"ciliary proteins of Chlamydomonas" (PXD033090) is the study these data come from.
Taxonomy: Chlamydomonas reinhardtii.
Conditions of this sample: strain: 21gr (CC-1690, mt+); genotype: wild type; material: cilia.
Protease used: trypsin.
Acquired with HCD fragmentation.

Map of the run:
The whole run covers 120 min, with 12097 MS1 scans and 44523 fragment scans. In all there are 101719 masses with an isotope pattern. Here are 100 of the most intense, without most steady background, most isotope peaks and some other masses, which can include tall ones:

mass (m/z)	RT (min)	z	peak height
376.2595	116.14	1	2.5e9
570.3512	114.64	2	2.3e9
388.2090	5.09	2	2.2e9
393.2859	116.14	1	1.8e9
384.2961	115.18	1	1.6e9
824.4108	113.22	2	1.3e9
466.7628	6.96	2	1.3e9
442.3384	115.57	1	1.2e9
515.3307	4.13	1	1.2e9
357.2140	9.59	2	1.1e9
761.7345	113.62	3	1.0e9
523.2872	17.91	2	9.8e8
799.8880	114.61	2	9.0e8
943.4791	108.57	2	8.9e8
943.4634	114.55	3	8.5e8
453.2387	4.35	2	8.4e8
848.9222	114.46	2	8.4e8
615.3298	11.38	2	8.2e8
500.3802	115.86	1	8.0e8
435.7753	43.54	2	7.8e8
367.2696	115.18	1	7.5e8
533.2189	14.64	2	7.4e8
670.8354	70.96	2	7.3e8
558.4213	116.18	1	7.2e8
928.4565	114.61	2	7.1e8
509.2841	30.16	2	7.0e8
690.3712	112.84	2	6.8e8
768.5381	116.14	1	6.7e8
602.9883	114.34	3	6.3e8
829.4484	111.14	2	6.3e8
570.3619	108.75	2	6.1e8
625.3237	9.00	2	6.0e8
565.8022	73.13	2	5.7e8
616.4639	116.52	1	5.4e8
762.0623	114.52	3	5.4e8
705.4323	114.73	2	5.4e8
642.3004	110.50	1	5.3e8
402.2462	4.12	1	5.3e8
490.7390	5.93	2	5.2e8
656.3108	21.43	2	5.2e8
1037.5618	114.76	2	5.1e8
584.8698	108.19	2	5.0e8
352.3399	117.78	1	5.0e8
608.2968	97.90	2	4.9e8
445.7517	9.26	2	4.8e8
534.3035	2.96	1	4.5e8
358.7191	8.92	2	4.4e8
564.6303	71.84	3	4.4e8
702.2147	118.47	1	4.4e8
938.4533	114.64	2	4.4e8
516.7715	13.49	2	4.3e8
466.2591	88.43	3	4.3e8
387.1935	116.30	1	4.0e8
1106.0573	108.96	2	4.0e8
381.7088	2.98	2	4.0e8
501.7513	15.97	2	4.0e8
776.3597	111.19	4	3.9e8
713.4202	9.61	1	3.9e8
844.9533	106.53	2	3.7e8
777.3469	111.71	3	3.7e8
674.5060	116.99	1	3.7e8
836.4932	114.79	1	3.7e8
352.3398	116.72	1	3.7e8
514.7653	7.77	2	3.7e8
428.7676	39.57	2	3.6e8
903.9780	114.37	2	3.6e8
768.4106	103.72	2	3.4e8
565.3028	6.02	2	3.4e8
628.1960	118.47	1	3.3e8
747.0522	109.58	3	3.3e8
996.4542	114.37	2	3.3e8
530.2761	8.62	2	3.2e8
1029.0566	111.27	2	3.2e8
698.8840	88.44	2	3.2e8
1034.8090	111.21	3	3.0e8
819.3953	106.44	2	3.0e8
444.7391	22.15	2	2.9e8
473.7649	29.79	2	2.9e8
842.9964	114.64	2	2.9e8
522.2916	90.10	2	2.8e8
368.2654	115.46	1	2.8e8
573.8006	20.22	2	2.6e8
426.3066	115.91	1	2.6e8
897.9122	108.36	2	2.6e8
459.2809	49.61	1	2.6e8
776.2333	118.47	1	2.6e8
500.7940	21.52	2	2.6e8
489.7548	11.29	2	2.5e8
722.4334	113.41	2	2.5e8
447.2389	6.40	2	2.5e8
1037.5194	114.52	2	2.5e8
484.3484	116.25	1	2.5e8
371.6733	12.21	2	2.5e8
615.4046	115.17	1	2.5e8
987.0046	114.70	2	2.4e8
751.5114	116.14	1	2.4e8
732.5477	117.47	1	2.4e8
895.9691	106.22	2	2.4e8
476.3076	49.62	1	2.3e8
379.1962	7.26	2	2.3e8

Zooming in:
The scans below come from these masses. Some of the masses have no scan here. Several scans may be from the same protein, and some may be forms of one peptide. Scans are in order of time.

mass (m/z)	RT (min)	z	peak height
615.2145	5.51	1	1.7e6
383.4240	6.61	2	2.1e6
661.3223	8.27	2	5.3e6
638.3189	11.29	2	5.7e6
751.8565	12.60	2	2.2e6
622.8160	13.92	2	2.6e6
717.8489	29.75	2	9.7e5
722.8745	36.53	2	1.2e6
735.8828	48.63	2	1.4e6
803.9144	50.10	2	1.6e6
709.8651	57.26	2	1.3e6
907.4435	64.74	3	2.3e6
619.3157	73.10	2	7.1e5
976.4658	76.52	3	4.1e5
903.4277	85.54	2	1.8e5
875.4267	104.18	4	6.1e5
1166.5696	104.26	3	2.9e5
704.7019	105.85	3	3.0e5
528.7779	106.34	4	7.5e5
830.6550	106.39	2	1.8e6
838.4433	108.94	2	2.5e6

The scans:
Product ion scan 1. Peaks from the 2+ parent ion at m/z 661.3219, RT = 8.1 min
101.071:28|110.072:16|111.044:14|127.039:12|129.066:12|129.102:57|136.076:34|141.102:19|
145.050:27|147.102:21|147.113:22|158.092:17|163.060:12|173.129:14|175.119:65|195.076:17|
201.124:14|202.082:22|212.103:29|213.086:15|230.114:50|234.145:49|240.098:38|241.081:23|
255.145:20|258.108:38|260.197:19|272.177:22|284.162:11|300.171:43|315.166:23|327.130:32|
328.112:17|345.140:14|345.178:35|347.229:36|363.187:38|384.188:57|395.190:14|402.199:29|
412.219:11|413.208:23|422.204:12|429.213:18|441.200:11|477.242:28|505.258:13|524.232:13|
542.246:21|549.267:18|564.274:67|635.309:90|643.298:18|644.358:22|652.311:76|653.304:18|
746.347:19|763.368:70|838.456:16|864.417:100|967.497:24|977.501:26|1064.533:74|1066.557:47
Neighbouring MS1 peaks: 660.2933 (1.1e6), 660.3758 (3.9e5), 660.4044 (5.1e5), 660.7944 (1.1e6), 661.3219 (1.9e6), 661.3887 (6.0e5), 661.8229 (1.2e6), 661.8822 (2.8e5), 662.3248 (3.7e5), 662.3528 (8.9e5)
Fragment ions: 175.119: y1 +R | 477.242: y5 | 564.274: y6 +S | 635.309: y7 +A | 763.368: y8 +Q | 864.417: y9 +T | 977.501: y10 +L | 1064.533: y11 +S | 258.108: b2 +QE | 345.140: b3 +S | 158.092: y1-NH3 | 746.347: y8-NH3 | 240.098: b2-H2O | 241.081: b2-NH3 | 327.130: b3-H2O | 328.112: b3-NH3 | 441.200: b4-NH3 | 542.246: b5-NH3 | 101.071: a1 | 230.114: a2 | 652.311: p-H2O 2+ | 173.129: SL-CO internal | 201.124: SL internal
Possible identities:
  QESLTQASGSASR, probability 0.99

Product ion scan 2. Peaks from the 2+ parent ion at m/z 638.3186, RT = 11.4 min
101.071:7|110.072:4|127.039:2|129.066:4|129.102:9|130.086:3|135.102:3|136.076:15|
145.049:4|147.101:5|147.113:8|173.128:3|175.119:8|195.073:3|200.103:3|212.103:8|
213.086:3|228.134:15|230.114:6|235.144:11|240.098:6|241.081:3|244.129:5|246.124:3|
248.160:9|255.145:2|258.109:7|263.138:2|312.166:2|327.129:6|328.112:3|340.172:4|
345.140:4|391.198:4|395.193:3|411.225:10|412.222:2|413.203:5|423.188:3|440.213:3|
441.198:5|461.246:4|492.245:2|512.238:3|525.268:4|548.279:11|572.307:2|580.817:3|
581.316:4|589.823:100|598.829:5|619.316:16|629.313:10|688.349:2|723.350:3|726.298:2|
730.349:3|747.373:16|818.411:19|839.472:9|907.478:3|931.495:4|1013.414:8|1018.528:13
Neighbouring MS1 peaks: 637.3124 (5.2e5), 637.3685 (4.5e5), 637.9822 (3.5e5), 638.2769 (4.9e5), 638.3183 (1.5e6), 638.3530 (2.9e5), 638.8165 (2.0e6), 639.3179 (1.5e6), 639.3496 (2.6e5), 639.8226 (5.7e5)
Fragment ions: 175.119: y1 +R | 461.246: y5 | 548.279: y6 +S | 619.316: y7 +A | 747.373: y8 +Q | 818.411: y9 +A | 931.495: y10 +L | 1018.528: y11 +S | 258.109: b2 +QE | 345.140: b3 +S | 730.349: y8-NH3 | 240.098: b2-H2O | 241.081: b2-NH3 | 327.129: b3-H2O | 328.112: b3-NH3 | 440.213: b4-H2O | 441.198: b4-NH3 | 512.238: b5-NH3 | 101.071: a1 | 230.114: a2 | 629.313: p-H2O 2+ | 200.103: GAA internal
Possible identities:
  QESLAQASGAASR, probability 0.99

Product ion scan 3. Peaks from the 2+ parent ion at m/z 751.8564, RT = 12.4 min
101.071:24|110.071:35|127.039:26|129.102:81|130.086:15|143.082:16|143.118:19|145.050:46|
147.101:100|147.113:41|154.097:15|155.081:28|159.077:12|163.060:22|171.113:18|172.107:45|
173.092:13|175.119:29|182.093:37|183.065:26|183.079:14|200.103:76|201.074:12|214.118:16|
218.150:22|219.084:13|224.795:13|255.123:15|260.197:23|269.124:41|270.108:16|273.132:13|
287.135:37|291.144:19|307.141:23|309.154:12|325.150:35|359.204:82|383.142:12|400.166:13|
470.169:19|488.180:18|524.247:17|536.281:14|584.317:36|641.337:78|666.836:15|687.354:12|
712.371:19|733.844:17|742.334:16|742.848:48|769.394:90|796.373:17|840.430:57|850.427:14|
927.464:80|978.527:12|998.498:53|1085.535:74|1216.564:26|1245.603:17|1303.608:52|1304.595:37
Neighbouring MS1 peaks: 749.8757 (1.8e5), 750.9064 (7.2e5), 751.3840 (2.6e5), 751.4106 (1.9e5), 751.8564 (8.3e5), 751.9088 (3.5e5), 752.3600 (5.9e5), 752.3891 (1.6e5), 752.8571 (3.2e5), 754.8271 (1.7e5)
Fragment ions: 175.119: y1 +R | 359.204: y3 +PS | 584.317: y6 +PGA | 641.337: y7 +G | 712.371: y8 +A | 769.394: y9 +G | 840.430: y10 +A | 927.464: y11 +S | 998.498: y12 +A | 1085.535: y13 +S | 1216.564: y14 +M | 1303.608: y15 +S | 200.103: b2 +QA | 287.135: b3 +S | 182.093: b2-H2O | 183.079: b2-NH3 | 269.124: b3-H2O | 270.108: b3-NH3 | 400.166: b4-H2O | 488.180: b5-NH3 | 101.071: a1 | 172.107: a2 | 742.848: p-H2O 2+ | 155.081: GP internal | 159.077: AS internal
Possible identities:
  QASMSASAGAGPGAPSR, probability 0.99

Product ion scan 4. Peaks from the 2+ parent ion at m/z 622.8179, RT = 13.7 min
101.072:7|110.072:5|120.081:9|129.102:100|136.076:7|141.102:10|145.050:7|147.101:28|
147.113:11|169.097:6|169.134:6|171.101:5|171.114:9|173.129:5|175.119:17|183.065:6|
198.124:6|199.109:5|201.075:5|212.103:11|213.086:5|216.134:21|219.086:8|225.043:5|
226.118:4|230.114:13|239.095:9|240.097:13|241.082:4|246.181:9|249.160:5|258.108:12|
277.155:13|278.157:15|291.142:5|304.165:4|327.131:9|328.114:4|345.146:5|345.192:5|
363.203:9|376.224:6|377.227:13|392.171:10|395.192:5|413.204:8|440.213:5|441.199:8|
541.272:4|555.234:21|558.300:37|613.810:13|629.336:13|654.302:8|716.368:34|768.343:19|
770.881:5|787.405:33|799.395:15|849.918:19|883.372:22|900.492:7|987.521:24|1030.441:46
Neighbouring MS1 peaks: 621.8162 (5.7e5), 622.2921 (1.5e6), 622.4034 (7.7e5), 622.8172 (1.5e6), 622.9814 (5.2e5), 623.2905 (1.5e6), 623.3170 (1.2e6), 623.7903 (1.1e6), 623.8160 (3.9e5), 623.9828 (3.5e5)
Fragment ions: 175.119: y1 +R | 558.300: y6 | 629.336: y7 +A | 716.368: y8 +S | 787.405: y9 +A | 900.492: y10 +L | 987.521: y11 +S | 258.108: b2 +QE | 541.272: y6-NH3 | 240.097: b2-H2O | 241.082: b2-NH3 | 327.131: b3-H2O | 328.114: b3-NH3 | 440.213: b4-H2O | 441.199: b4-NH3 | 101.072: a1 | 230.114: a2 | 613.810: p-H2O 2+ | 226.118: APG internal
Possible identities:
  QESLASAPGAASR, probability 0.99
Probably mixed in: SKFDNVYGC[Carbamidomethyl]R, 2+, precursor 623.29. Ions: 216.134: b2 | 363.203: b3 | 392.171: y3 | 555.234: y4 | 654.302: y5 | 768.343: y6 | 883.372: y7 | 1030.441: y8

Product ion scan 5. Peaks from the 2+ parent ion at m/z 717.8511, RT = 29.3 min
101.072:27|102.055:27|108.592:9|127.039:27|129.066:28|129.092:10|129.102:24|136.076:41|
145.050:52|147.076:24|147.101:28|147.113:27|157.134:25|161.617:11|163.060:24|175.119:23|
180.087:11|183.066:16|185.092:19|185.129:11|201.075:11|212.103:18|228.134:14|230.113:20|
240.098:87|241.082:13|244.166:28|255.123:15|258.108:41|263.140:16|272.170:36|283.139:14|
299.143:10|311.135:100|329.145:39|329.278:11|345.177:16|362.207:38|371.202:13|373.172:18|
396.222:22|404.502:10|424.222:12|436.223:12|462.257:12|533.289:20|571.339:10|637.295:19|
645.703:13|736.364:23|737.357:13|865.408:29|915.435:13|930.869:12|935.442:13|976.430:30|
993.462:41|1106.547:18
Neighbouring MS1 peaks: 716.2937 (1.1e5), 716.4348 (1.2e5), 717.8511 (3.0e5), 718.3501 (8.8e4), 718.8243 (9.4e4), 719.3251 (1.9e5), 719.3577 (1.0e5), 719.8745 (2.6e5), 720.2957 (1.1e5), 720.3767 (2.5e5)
Fragment ions: 147.113: y1 +K | 436.223: y4 +SAM | 637.295: y6 +NS | 736.364: y7 +V | 865.408: y8 +E | 993.462: y9 +Q | 1106.547: y10 +I | 258.108: b2 +EQ | 329.145: b3 +A | 129.102: y1-H2O | 976.430: y9-NH3 | 240.098: b2-H2O | 241.082: b2-NH3 | 311.135: b3-H2O | 424.222: b4-H2O | 102.055: a1 | 230.113: a2 | 157.134: AI-CO internal | 185.129: AI internal | 101.072: immonium Q
Possible identities:
  EQAIQEVNSSAMK, probability 0.99

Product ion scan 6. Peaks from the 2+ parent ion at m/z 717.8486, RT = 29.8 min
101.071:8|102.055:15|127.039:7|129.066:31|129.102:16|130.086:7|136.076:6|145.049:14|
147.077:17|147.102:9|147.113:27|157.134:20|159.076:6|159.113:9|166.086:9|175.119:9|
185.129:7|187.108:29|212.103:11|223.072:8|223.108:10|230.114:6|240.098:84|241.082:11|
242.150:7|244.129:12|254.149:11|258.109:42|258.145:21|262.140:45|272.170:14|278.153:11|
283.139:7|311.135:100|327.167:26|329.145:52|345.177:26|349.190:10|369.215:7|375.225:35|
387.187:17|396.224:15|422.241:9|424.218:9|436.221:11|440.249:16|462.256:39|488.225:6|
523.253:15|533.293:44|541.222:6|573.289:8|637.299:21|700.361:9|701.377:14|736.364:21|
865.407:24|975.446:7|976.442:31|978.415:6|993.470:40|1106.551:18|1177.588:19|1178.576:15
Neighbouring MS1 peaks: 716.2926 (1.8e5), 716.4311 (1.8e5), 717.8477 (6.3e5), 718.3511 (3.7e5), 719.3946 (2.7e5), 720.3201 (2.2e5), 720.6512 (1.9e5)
Same precursor as scan 5. The peaks in common include scan 5's b3, y1, y4, y6, y7, y8, y9 and y10.
Fragment ions: 147.113: y1 +K | 278.153: y2 +M | 349.190: y3 +A | 436.221: y4 +S | 523.253: y5 +S | 637.299: y6 +N | 736.364: y7 +V | 865.407: y8 +E | 993.470: y9 +Q | 1106.551: y10 +I | 1177.588: y11 +A | 258.109: b2 +EQ | 329.145: b3 +A | 129.102: y1-H2O | 130.086: y1-NH3 | 976.442: y9-NH3 | 240.098: b2-H2O | 241.082: b2-NH3 | 311.135: b3-H2O | 424.218: b4-H2O | 102.055: a1 | 230.114: a2 | 157.134: AI-CO internal | 159.076: SA internal | 185.129: AI internal | 242.150: IQ internal | 101.071: immonium Q
Possible identities:
  EQAIQEVNSSAMK, probability 0.99

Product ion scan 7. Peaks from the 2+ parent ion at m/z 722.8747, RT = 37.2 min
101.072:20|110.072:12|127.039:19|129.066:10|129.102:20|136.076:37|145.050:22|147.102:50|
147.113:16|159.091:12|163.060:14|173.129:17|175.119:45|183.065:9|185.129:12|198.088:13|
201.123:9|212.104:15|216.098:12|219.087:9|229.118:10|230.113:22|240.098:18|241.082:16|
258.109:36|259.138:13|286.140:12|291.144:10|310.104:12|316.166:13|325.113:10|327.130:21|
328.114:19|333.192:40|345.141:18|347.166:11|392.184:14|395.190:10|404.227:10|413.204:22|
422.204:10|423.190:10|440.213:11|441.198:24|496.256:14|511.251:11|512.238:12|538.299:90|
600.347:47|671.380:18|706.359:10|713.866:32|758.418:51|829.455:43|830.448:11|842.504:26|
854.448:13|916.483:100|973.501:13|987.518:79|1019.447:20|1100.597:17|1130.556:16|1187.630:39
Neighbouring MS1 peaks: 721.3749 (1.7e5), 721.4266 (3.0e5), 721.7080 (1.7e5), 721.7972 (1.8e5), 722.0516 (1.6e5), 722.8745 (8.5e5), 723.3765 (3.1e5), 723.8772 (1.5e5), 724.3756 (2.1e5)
Fragment ions: 175.119: y1 +R | 333.192: y3 +AS | 404.227: y4 +A | 600.347: y6 +PV | 671.380: y7 +A | 758.418: y8 +S | 829.455: y9 +A | 916.483: y10 +S | 987.518: y11 +A | 1100.597: y12 +L | 1187.630: y13 +S | 258.109: b2 +QE | 345.141: b3 +S | 316.166: y3-NH3 | 240.098: b2-H2O | 241.082: b2-NH3 | 327.130: b3-H2O | 328.114: b3-NH3 | 440.213: b4-H2O | 441.198: b4-NH3 | 511.251: b5-H2O | 512.238: b5-NH3 | 101.072: a1 | 230.113: a2 | 713.866: p-H2O 2+ | 173.129: SL-CO internal | 185.129: LA internal | 201.123: SL internal
Possible identities:
  QESLASASAPVAASR, probability 0.99

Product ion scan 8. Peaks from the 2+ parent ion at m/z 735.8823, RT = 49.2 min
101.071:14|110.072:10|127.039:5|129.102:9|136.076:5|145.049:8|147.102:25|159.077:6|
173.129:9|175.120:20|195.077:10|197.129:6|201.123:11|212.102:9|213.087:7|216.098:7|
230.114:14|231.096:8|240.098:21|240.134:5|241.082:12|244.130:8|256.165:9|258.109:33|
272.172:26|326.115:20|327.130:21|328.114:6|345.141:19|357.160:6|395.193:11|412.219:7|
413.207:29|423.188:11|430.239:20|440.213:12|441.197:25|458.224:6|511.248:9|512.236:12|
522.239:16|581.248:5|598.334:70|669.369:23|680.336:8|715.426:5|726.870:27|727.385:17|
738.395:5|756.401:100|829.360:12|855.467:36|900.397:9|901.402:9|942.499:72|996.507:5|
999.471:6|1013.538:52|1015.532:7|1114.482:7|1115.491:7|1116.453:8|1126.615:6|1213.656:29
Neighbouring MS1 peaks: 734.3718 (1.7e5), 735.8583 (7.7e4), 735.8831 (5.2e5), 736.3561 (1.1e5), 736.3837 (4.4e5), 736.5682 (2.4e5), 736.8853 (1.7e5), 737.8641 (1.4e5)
Fragment ions: 175.120: y1 +R | 430.239: y4 +PAS | 598.334: y6 +PA | 669.369: y7 +A | 756.401: y8 +S | 855.467: y9 +V | 942.499: y10 +S | 1013.538: y11 +A | 1126.615: y12 +L | 1213.656: y13 +S | 258.109: b2 +QE | 345.141: b3 +S | 458.224: b4 +L | 738.395: y8-H2O | 996.507: y11-NH3 | 240.098: b2-H2O | 241.082: b2-NH3 | 327.130: b3-H2O | 328.114: b3-NH3 | 440.213: b4-H2O | 441.197: b4-NH3 | 511.248: b5-H2O | 512.236: b5-NH3 | 101.071: a1 | 230.114: a2 | 726.870: p-H2O 2+ | 159.077: AS internal | 173.129: SL-CO internal | 201.123: SL internal | 240.134: APA internal
Possible identities:
  QESLASVSAPAPASR, probability 0.99

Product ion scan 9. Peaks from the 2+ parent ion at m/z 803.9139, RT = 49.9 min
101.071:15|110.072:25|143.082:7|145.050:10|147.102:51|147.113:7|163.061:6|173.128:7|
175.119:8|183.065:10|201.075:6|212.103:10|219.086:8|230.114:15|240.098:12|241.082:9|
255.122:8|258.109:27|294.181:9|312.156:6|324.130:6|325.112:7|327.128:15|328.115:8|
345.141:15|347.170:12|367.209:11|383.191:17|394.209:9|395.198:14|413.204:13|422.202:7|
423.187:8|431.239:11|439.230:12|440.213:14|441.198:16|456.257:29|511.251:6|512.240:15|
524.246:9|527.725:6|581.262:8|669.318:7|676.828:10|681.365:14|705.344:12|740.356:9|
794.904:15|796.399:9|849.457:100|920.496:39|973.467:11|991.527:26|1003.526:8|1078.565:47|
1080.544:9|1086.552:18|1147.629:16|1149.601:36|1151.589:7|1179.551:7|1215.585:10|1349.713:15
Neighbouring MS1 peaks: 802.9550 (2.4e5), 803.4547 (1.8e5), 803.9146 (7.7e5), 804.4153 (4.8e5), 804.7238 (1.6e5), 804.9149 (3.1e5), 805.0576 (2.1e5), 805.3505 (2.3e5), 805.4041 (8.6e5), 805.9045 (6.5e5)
Fragment ions: 175.119: y1 +R | 456.257: y4 +PPS | 681.365: y7 +GPA | 849.457: y9 +PA | 920.496: y10 +A | 991.527: y11 +A | 1078.565: y12 +S | 1149.601: y13 +A | 1349.713: y15 +SL | 258.109: b2 +QE | 345.141: b3 +S | 439.230: y4-NH3 | 240.098: b2-H2O | 241.082: b2-NH3 | 327.128: b3-H2O | 328.115: b3-NH3 | 440.213: b4-H2O | 441.198: b4-NH3 | 511.251: b5-H2O | 512.240: b5-NH3 | 669.318: b7-H2O | 740.356: b8-H2O | 101.071: a1 | 230.114: a2 | 794.904: p-H2O 2+ | 143.082: AA internal | 394.209: PAGPA internal
Possible identities:
  QESLASAAPAGPAPPSR, probability 0.99

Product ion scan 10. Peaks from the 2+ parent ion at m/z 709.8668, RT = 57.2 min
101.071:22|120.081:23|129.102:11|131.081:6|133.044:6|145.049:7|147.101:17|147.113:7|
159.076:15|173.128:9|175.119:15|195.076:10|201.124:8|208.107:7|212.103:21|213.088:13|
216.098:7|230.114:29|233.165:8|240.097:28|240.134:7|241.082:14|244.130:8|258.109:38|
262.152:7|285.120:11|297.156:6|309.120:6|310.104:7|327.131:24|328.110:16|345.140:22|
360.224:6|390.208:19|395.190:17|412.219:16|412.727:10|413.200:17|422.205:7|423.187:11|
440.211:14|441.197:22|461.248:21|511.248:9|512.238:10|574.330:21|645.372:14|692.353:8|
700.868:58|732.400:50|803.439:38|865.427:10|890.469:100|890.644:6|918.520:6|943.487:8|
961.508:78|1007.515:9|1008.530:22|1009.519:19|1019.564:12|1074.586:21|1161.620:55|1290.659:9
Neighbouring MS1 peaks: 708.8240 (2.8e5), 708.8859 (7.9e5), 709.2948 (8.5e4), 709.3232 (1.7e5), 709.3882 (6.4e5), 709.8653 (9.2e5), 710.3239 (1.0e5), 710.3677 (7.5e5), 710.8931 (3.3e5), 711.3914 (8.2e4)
Fragment ions: 175.119: y1 +R | 262.152: y2 +S | 390.208: y4 +GA | 461.248: y5 +A | 574.330: y6 +L | 645.372: y7 +A | 732.400: y8 +S | 803.439: y9 +A | 890.469: y10 +S | 961.508: y11 +A | 1074.586: y12 +L | 1161.620: y13 +S | 1290.659: y14 +E | 258.109: b2 +QE | 345.140: b3 +S | 943.487: y11-H2O | 240.097: b2-H2O | 241.082: b2-NH3 | 327.131: b3-H2O | 328.110: b3-NH3 | 440.211: b4-H2O | 441.197: b4-NH3 | 511.248: b5-H2O | 512.238: b5-NH3 | 101.071: a1 | 230.114: a2 | 700.868: p-H2O 2+ | 131.081: AS-CO internal | 159.076: AS internal | 173.128: SL-CO internal | 201.124: SL internal | 216.098: GAS internal
Possible identities:
  QESLASASALAGASR, probability 0.99

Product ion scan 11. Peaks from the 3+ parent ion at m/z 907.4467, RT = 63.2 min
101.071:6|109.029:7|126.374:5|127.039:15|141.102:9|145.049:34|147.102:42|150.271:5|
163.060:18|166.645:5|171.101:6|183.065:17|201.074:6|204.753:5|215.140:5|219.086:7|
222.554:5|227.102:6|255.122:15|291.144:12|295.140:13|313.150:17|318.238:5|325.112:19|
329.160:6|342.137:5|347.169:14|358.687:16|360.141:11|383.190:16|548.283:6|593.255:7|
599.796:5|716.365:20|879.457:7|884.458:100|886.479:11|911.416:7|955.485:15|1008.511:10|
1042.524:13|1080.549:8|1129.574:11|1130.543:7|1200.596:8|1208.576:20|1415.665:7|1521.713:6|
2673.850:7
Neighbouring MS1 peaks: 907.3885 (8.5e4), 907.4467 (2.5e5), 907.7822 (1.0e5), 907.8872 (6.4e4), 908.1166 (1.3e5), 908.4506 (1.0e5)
Fragment ions: 548.283: y6 | 716.365: y8 +PA | 358.687: y8 2+ | 884.458: y10 +PA | 955.485: y11 +A | 1042.524: y12 +S | 1129.574: y13 +S | 1200.596: y14 +A | 1415.665: y16 +SQ | 879.457: b8 | 1008.511: b9 +E | 1208.576: b11 +AE | 1130.543: b23 2+ | 295.140: PSQ-H2O internal | 313.150: PSQ internal | 101.071: immonium Q
Possible identities:
  AQHNTLTLEAEPSQASSAPAPASGAASR, probability 0.90

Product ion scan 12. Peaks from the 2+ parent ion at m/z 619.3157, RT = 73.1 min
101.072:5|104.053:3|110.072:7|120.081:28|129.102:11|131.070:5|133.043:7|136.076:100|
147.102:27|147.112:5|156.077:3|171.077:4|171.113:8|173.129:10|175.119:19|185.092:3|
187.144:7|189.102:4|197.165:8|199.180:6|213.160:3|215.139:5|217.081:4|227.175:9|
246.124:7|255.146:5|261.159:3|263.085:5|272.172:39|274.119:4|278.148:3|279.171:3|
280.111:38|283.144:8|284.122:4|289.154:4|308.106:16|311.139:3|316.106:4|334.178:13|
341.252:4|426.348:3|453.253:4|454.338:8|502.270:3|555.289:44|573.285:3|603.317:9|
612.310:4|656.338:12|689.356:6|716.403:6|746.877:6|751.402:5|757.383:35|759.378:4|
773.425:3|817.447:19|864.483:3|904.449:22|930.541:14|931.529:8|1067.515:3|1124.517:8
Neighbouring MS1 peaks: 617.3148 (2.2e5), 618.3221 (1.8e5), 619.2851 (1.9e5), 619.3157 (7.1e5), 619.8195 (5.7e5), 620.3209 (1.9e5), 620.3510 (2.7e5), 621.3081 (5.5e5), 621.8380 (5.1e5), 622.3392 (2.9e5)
Fragment ions: 175.119: y1 +R | 272.172: y2 +P | 555.289: y5 +PGE | 278.148: y5 2+ | 656.338: y6 +T | 757.383: y7 +T | 904.449: y8 +F | 1067.515: y9 +Y | 171.113: b2 +LG | 334.178: b3 +Y | 255.146: y2-NH3 | 283.144: YF-CO internal | 284.122: PGE internal | 311.139: YF internal | 120.081: immonium F | 136.076: immonium Y
Possible identities:
  LGYFTTPGEPR, probability 0.99

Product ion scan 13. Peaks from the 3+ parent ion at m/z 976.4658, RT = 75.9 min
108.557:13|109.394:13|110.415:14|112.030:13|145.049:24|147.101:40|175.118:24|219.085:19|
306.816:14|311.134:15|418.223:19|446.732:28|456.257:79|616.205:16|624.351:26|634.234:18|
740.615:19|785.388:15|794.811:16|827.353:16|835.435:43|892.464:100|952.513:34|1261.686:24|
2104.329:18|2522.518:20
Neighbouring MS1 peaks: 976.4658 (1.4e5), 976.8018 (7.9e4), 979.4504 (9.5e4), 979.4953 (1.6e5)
Fragment ions: 175.118: y1 +R | 456.257: y4 +PPS | 624.351: y6 +PA | 835.435: y9 +PGG | 418.223: y9 2+ | 892.464: y10 +G | 446.732: y10 2+
Possible identities:
  AGGLEQAQEPEPAQQSDEAVGPGGPAPPSR, probability 0.60
  anything else, probability 0.40

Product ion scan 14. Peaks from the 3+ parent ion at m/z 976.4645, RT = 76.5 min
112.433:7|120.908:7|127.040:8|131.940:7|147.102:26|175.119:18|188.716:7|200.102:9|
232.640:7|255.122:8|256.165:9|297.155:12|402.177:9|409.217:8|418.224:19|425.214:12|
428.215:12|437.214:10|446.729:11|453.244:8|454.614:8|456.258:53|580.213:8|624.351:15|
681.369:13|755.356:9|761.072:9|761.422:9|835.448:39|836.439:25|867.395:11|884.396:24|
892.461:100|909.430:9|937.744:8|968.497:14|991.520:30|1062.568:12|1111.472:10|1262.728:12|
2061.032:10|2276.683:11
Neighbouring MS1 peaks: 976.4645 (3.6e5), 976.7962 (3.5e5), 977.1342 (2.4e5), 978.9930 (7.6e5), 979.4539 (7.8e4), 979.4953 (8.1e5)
Fragment ions: 175.119: y1 +R | 456.258: y4 +PPS | 624.351: y6 +PA | 681.369: y7 +G | 835.448: y9 +PG | 418.224: y9 2+ | 892.461: y10 +G | 446.729: y10 2+ | 991.520: y11 +V | 1062.568: y12 +A | 909.430: y19 2+ | 428.215: b5 | 755.356: b8 +QAQ | 884.396: b9 +E | 409.217: y9-H2O 2+ | 867.395: b9-NH3 | 200.102: QA internal | 297.155: PAQ internal | 425.214: PAQQ internal
Possible identities:
  AGGLEQAQEPEPAQQSDEAVGPGGPAPPSR, probability 0.90

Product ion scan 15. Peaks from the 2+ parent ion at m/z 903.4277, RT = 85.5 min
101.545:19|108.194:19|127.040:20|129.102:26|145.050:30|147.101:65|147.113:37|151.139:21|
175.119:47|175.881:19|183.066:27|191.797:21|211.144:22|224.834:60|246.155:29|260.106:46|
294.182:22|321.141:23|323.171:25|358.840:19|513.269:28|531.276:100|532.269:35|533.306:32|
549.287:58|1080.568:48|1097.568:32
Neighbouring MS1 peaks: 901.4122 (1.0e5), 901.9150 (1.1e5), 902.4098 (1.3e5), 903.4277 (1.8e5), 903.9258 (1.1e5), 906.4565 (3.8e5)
Fragment ions: no ion series assigned
Possible identities: unknown

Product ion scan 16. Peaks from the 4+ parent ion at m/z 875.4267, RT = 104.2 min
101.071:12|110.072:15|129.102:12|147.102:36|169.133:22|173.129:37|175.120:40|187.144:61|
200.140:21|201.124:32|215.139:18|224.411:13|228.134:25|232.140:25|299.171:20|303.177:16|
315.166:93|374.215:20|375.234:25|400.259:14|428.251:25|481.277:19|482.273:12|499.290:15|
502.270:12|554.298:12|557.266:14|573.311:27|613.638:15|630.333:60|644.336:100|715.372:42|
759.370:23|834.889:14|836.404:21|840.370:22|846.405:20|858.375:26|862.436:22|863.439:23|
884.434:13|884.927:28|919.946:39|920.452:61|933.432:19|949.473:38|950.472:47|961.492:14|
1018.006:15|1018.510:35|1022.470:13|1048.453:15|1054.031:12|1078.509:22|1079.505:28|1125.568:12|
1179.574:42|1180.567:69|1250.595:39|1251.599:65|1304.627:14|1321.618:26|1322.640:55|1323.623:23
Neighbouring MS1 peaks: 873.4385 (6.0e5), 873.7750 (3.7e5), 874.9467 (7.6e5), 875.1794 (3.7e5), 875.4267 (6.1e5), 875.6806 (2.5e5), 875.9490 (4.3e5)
Fragment ions: 175.120: y1 +R | 232.140: y2 +G | 303.177: y3 +A | 374.215: y4 +A | 502.270: y5 +Q | 573.311: y6 +A | 630.333: y7 +G | 759.370: y8 +E | 846.405: y9 +S | 933.432: y10 +S | 1048.453: y11 +D | 215.139: b2 +TL | 644.336: b13 2+ | 884.927: b18 2+ | 1125.568: b23 2+ | 1018.510: b21-H2O 2+ | 187.144: a2 | 101.071: immonium Q | 110.072: immonium H
Possible identities:
  TLPPLAGHPFGAQSGQ[Deamidated]HADVAPVAEDSSEGAQAAGR with an M+1 precursor, probability 0.45
  TLPPLAGHPFGAQ[Deamidated]SGQHADVAPVAEDSSEGAQAAGR with an M+1 precursor, probability 0.30
  TLPPLAGHPFGAQSGQHADVAPVAEDSSEGAQAAGR with an M+2 precursor, probability 0.10
The 1 Da shift has two readings: isotope or deamidation.

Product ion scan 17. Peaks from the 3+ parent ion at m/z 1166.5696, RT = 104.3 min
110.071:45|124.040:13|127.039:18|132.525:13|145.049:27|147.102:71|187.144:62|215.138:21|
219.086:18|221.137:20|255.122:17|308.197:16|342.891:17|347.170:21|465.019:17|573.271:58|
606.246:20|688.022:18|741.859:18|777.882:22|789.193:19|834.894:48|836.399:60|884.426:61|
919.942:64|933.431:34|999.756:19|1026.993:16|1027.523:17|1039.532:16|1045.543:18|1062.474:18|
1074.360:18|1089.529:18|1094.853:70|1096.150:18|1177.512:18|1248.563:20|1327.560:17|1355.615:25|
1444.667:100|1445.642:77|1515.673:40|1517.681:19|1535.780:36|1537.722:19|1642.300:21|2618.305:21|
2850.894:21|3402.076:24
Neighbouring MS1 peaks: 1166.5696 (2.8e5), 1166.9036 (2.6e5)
Fragment ions: 933.431: y10 | 1177.512: y12 +ED | 1248.563: y13 +A | 1444.667: y15 +PV | 1515.673: y16 +A | 1355.615: y28 2+ | 1094.853: y34 3+ | 215.138: b2 +TL | 187.144: a2 | 308.197: LPP internal | 110.071: immonium H
Possible identities:
  TLPPLAGHPFGAQSGQHADVAPVAEDSSEGAQAAGR with an M+1 precursor, probability 0.60
  anything else, probability 0.40

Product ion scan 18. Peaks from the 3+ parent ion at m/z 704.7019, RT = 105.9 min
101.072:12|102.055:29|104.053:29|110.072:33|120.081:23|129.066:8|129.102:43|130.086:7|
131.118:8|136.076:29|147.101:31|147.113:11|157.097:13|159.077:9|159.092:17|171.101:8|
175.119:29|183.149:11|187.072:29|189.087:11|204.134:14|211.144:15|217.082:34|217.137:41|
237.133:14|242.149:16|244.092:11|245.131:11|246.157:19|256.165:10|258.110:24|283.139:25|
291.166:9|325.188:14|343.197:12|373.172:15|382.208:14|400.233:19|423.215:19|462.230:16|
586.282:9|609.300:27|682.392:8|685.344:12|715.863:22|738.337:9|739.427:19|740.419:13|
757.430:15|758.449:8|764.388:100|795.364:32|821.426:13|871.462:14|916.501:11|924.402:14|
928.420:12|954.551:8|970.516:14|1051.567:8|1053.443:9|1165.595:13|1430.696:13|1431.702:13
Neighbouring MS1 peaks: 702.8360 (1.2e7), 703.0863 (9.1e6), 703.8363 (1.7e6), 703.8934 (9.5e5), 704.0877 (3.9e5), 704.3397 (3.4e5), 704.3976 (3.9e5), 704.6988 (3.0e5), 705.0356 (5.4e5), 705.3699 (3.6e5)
Fragment ions: 175.119: y1 +R | 400.233: y3 +PQ | 970.516: y8 | 715.863: y12 2+ | 764.388: y13 2+ +P | 217.082: b2 +TD | 373.172: b4 +VG | 189.087: a2 | 256.165: VGV internal | 101.072: immonium Q | 102.055: immonium E | 110.072: immonium H | 120.081: immonium F
Possible identities:
  TDVGVLPPSFEGFTHKPQR, probability 0.90

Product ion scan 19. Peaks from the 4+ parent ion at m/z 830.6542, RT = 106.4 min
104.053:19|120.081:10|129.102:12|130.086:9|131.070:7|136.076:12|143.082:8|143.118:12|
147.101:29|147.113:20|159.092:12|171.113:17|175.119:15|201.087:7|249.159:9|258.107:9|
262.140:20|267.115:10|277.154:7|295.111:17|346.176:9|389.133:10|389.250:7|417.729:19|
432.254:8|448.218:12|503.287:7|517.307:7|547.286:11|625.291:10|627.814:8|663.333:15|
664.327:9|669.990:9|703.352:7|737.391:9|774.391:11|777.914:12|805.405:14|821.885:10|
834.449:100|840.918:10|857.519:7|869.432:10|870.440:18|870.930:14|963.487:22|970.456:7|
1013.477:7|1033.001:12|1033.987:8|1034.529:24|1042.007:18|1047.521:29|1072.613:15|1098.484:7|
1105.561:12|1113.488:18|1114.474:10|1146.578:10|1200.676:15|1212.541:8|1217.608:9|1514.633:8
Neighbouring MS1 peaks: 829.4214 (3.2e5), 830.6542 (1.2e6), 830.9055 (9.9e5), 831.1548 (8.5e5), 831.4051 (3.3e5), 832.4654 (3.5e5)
Fragment ions: 175.119: y1 +R | 432.254: y4 +SVA | 503.287: y5 +A | 737.391: y7 +SF | 834.449: y8 +P | 417.729: y8 2+ | 963.487: y9 +E | 1034.529: y10 +A | 1105.561: y11 +A | 1033.001: y23 2+ | 171.113: b2 +AV | 625.291: b6 | 1013.477: b10 | 627.814: b13 2+ +GLA | 663.333: b14 2+ +A | 805.405: b18 2+ | 840.918: b19 2+ +A | 869.432: b20 2+ +G | 1042.007: b24 2+ | 143.118: a2 | 143.082: AA internal | 201.087: AE internal | 104.053: immonium M | 120.081: immonium F
Possible identities:
  AVSETHPPGHGLAALGGGAGSNSGMAAEPSFASVAR with an M+1 precursor, probability 0.65
  AVSETHPPGHGLAALGGGAGSN[Deamidated]SGMAAEPSFASVAR, probability 0.20
The 1 Da shift has two readings: isotope or deamidation.

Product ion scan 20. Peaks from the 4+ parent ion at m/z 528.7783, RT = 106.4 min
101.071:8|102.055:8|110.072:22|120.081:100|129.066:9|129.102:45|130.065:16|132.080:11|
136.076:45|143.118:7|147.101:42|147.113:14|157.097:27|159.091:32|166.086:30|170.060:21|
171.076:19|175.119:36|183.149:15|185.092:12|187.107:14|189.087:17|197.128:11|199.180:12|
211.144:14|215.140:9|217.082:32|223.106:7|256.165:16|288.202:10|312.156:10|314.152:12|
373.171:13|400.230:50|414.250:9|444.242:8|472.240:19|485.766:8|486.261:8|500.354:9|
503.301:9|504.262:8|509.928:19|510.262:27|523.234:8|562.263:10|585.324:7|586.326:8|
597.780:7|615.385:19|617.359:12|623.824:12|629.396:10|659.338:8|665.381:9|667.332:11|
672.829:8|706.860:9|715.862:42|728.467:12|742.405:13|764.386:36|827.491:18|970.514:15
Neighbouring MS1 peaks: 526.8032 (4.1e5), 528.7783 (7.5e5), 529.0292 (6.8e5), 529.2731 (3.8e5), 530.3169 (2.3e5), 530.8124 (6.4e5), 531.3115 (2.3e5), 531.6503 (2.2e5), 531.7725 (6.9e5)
Same neutral mass as scan 18, in a different charge state. The peaks in common include that scan's b2, b4, y1, y3, y8, y12 2+ and y13 2+.
Fragment ions: 175.119: y1 +R | 400.230: y3 +PQ | 665.381: y5 +HK | 970.514: y8 +GFT | 485.766: y8 2+ | 623.824: y10 2+ +FE | 667.332: y11 2+ +S | 715.862: y12 2+ +P | 764.386: y13 2+ +P | 509.928: y13 3+ | 217.082: b2 +TD | 373.171: b4 +VG | 472.240: b5 +V | 585.324: b6 +L | 706.860: y12-H2O 2+ | 189.087: a2 | 444.242: a5 | 256.165: VGV internal | 101.071: immonium Q | 102.055: immonium E | 110.072: immonium H | 120.081: immonium F | 510.262: y13 3+ isotope
Possible identities:
  TDVGVLPPSFEGFTHKPQR, probability 0.99

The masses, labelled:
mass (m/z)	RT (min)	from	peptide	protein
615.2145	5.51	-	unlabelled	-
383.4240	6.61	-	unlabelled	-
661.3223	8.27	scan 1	QESLTQASGSASR	Uncharacterized protein (A0A2K3CUY1)
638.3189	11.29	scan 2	QESLAQASGAASR	Uncharacterized protein (A0A2K3CUY1)
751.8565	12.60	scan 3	QASMSASAGAGPGAPSR	Uncharacterized protein (A0A2K3CUY1)
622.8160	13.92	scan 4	QESLASAPGAASR	Uncharacterized protein (A0A2K3CUY1)
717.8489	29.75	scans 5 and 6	EQAIQEVNSSAMK	Uncharacterized protein (A0A2K3CUY1)
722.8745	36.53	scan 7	QESLASASAPVAASR	Uncharacterized protein (A0A2K3CUY1)
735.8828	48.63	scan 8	QESLASVSAPAPASR	Uncharacterized protein (A0A2K3CUY1)
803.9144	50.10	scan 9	QESLASAAPAGPAPPSR	Uncharacterized protein (A0A2K3CUY1)
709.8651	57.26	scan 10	QESLASASALAGASR	Uncharacterized protein (A0A2K3CUY1)
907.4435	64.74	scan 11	AQHNTLTLEAEPSQASSAPAPASGAASR	Uncharacterized protein (A0A2K3CUY1)
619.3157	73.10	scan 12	LGYFTTPGEPR	Uncharacterized protein (A0A2K3CUY1)
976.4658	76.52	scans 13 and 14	AGGLEQAQEPEPAQQSDEAVGPGGPAPPSR	Uncharacterized protein (A0A2K3CUY1)
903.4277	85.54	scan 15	unlabelled	-
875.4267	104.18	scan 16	TLPPLAGHPFGAQSGQ[Deamidated]HADVAPVAEDSSEGAQAAGR with an M+1 precursor (uncertain)	Uncharacterized protein (A0A2K3CUY1)
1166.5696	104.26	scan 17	TLPPLAGHPFGAQSGQHADVAPVAEDSSEGAQAAGR with an M+1 precursor (uncertain)	Uncharacterized protein (A0A2K3CUY1), if the peptide is right
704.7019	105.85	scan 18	TDVGVLPPSFEGFTHKPQR	Uncharacterized protein (A0A2K3CUY1)
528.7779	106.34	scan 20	TDVGVLPPSFEGFTHKPQR	Uncharacterized protein (A0A2K3CUY1)
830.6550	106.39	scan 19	AVSETHPPGHGLAALGGGAGSNSGMAAEPSFASVAR with an M+1 precursor (uncertain)	Uncharacterized protein (A0A2K3CUY1)
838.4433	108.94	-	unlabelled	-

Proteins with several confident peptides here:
- Scans 1, 2, 3, 4, 5, 6, 7, 8, 9, 10, 11, 12, 14, 16, 18, 19 and 20: 15 peptides of Uncharacterized protein (CHLRE_16g682850v5, A0A2K3CUY1). These scans cover residues 17-27, 132-144, 197-215, 270-305, 318-353, 444-471, 485-514, 546-616, 622-651 and 697-713 of its 864 residues. Scans 13 and 17 may belong here too.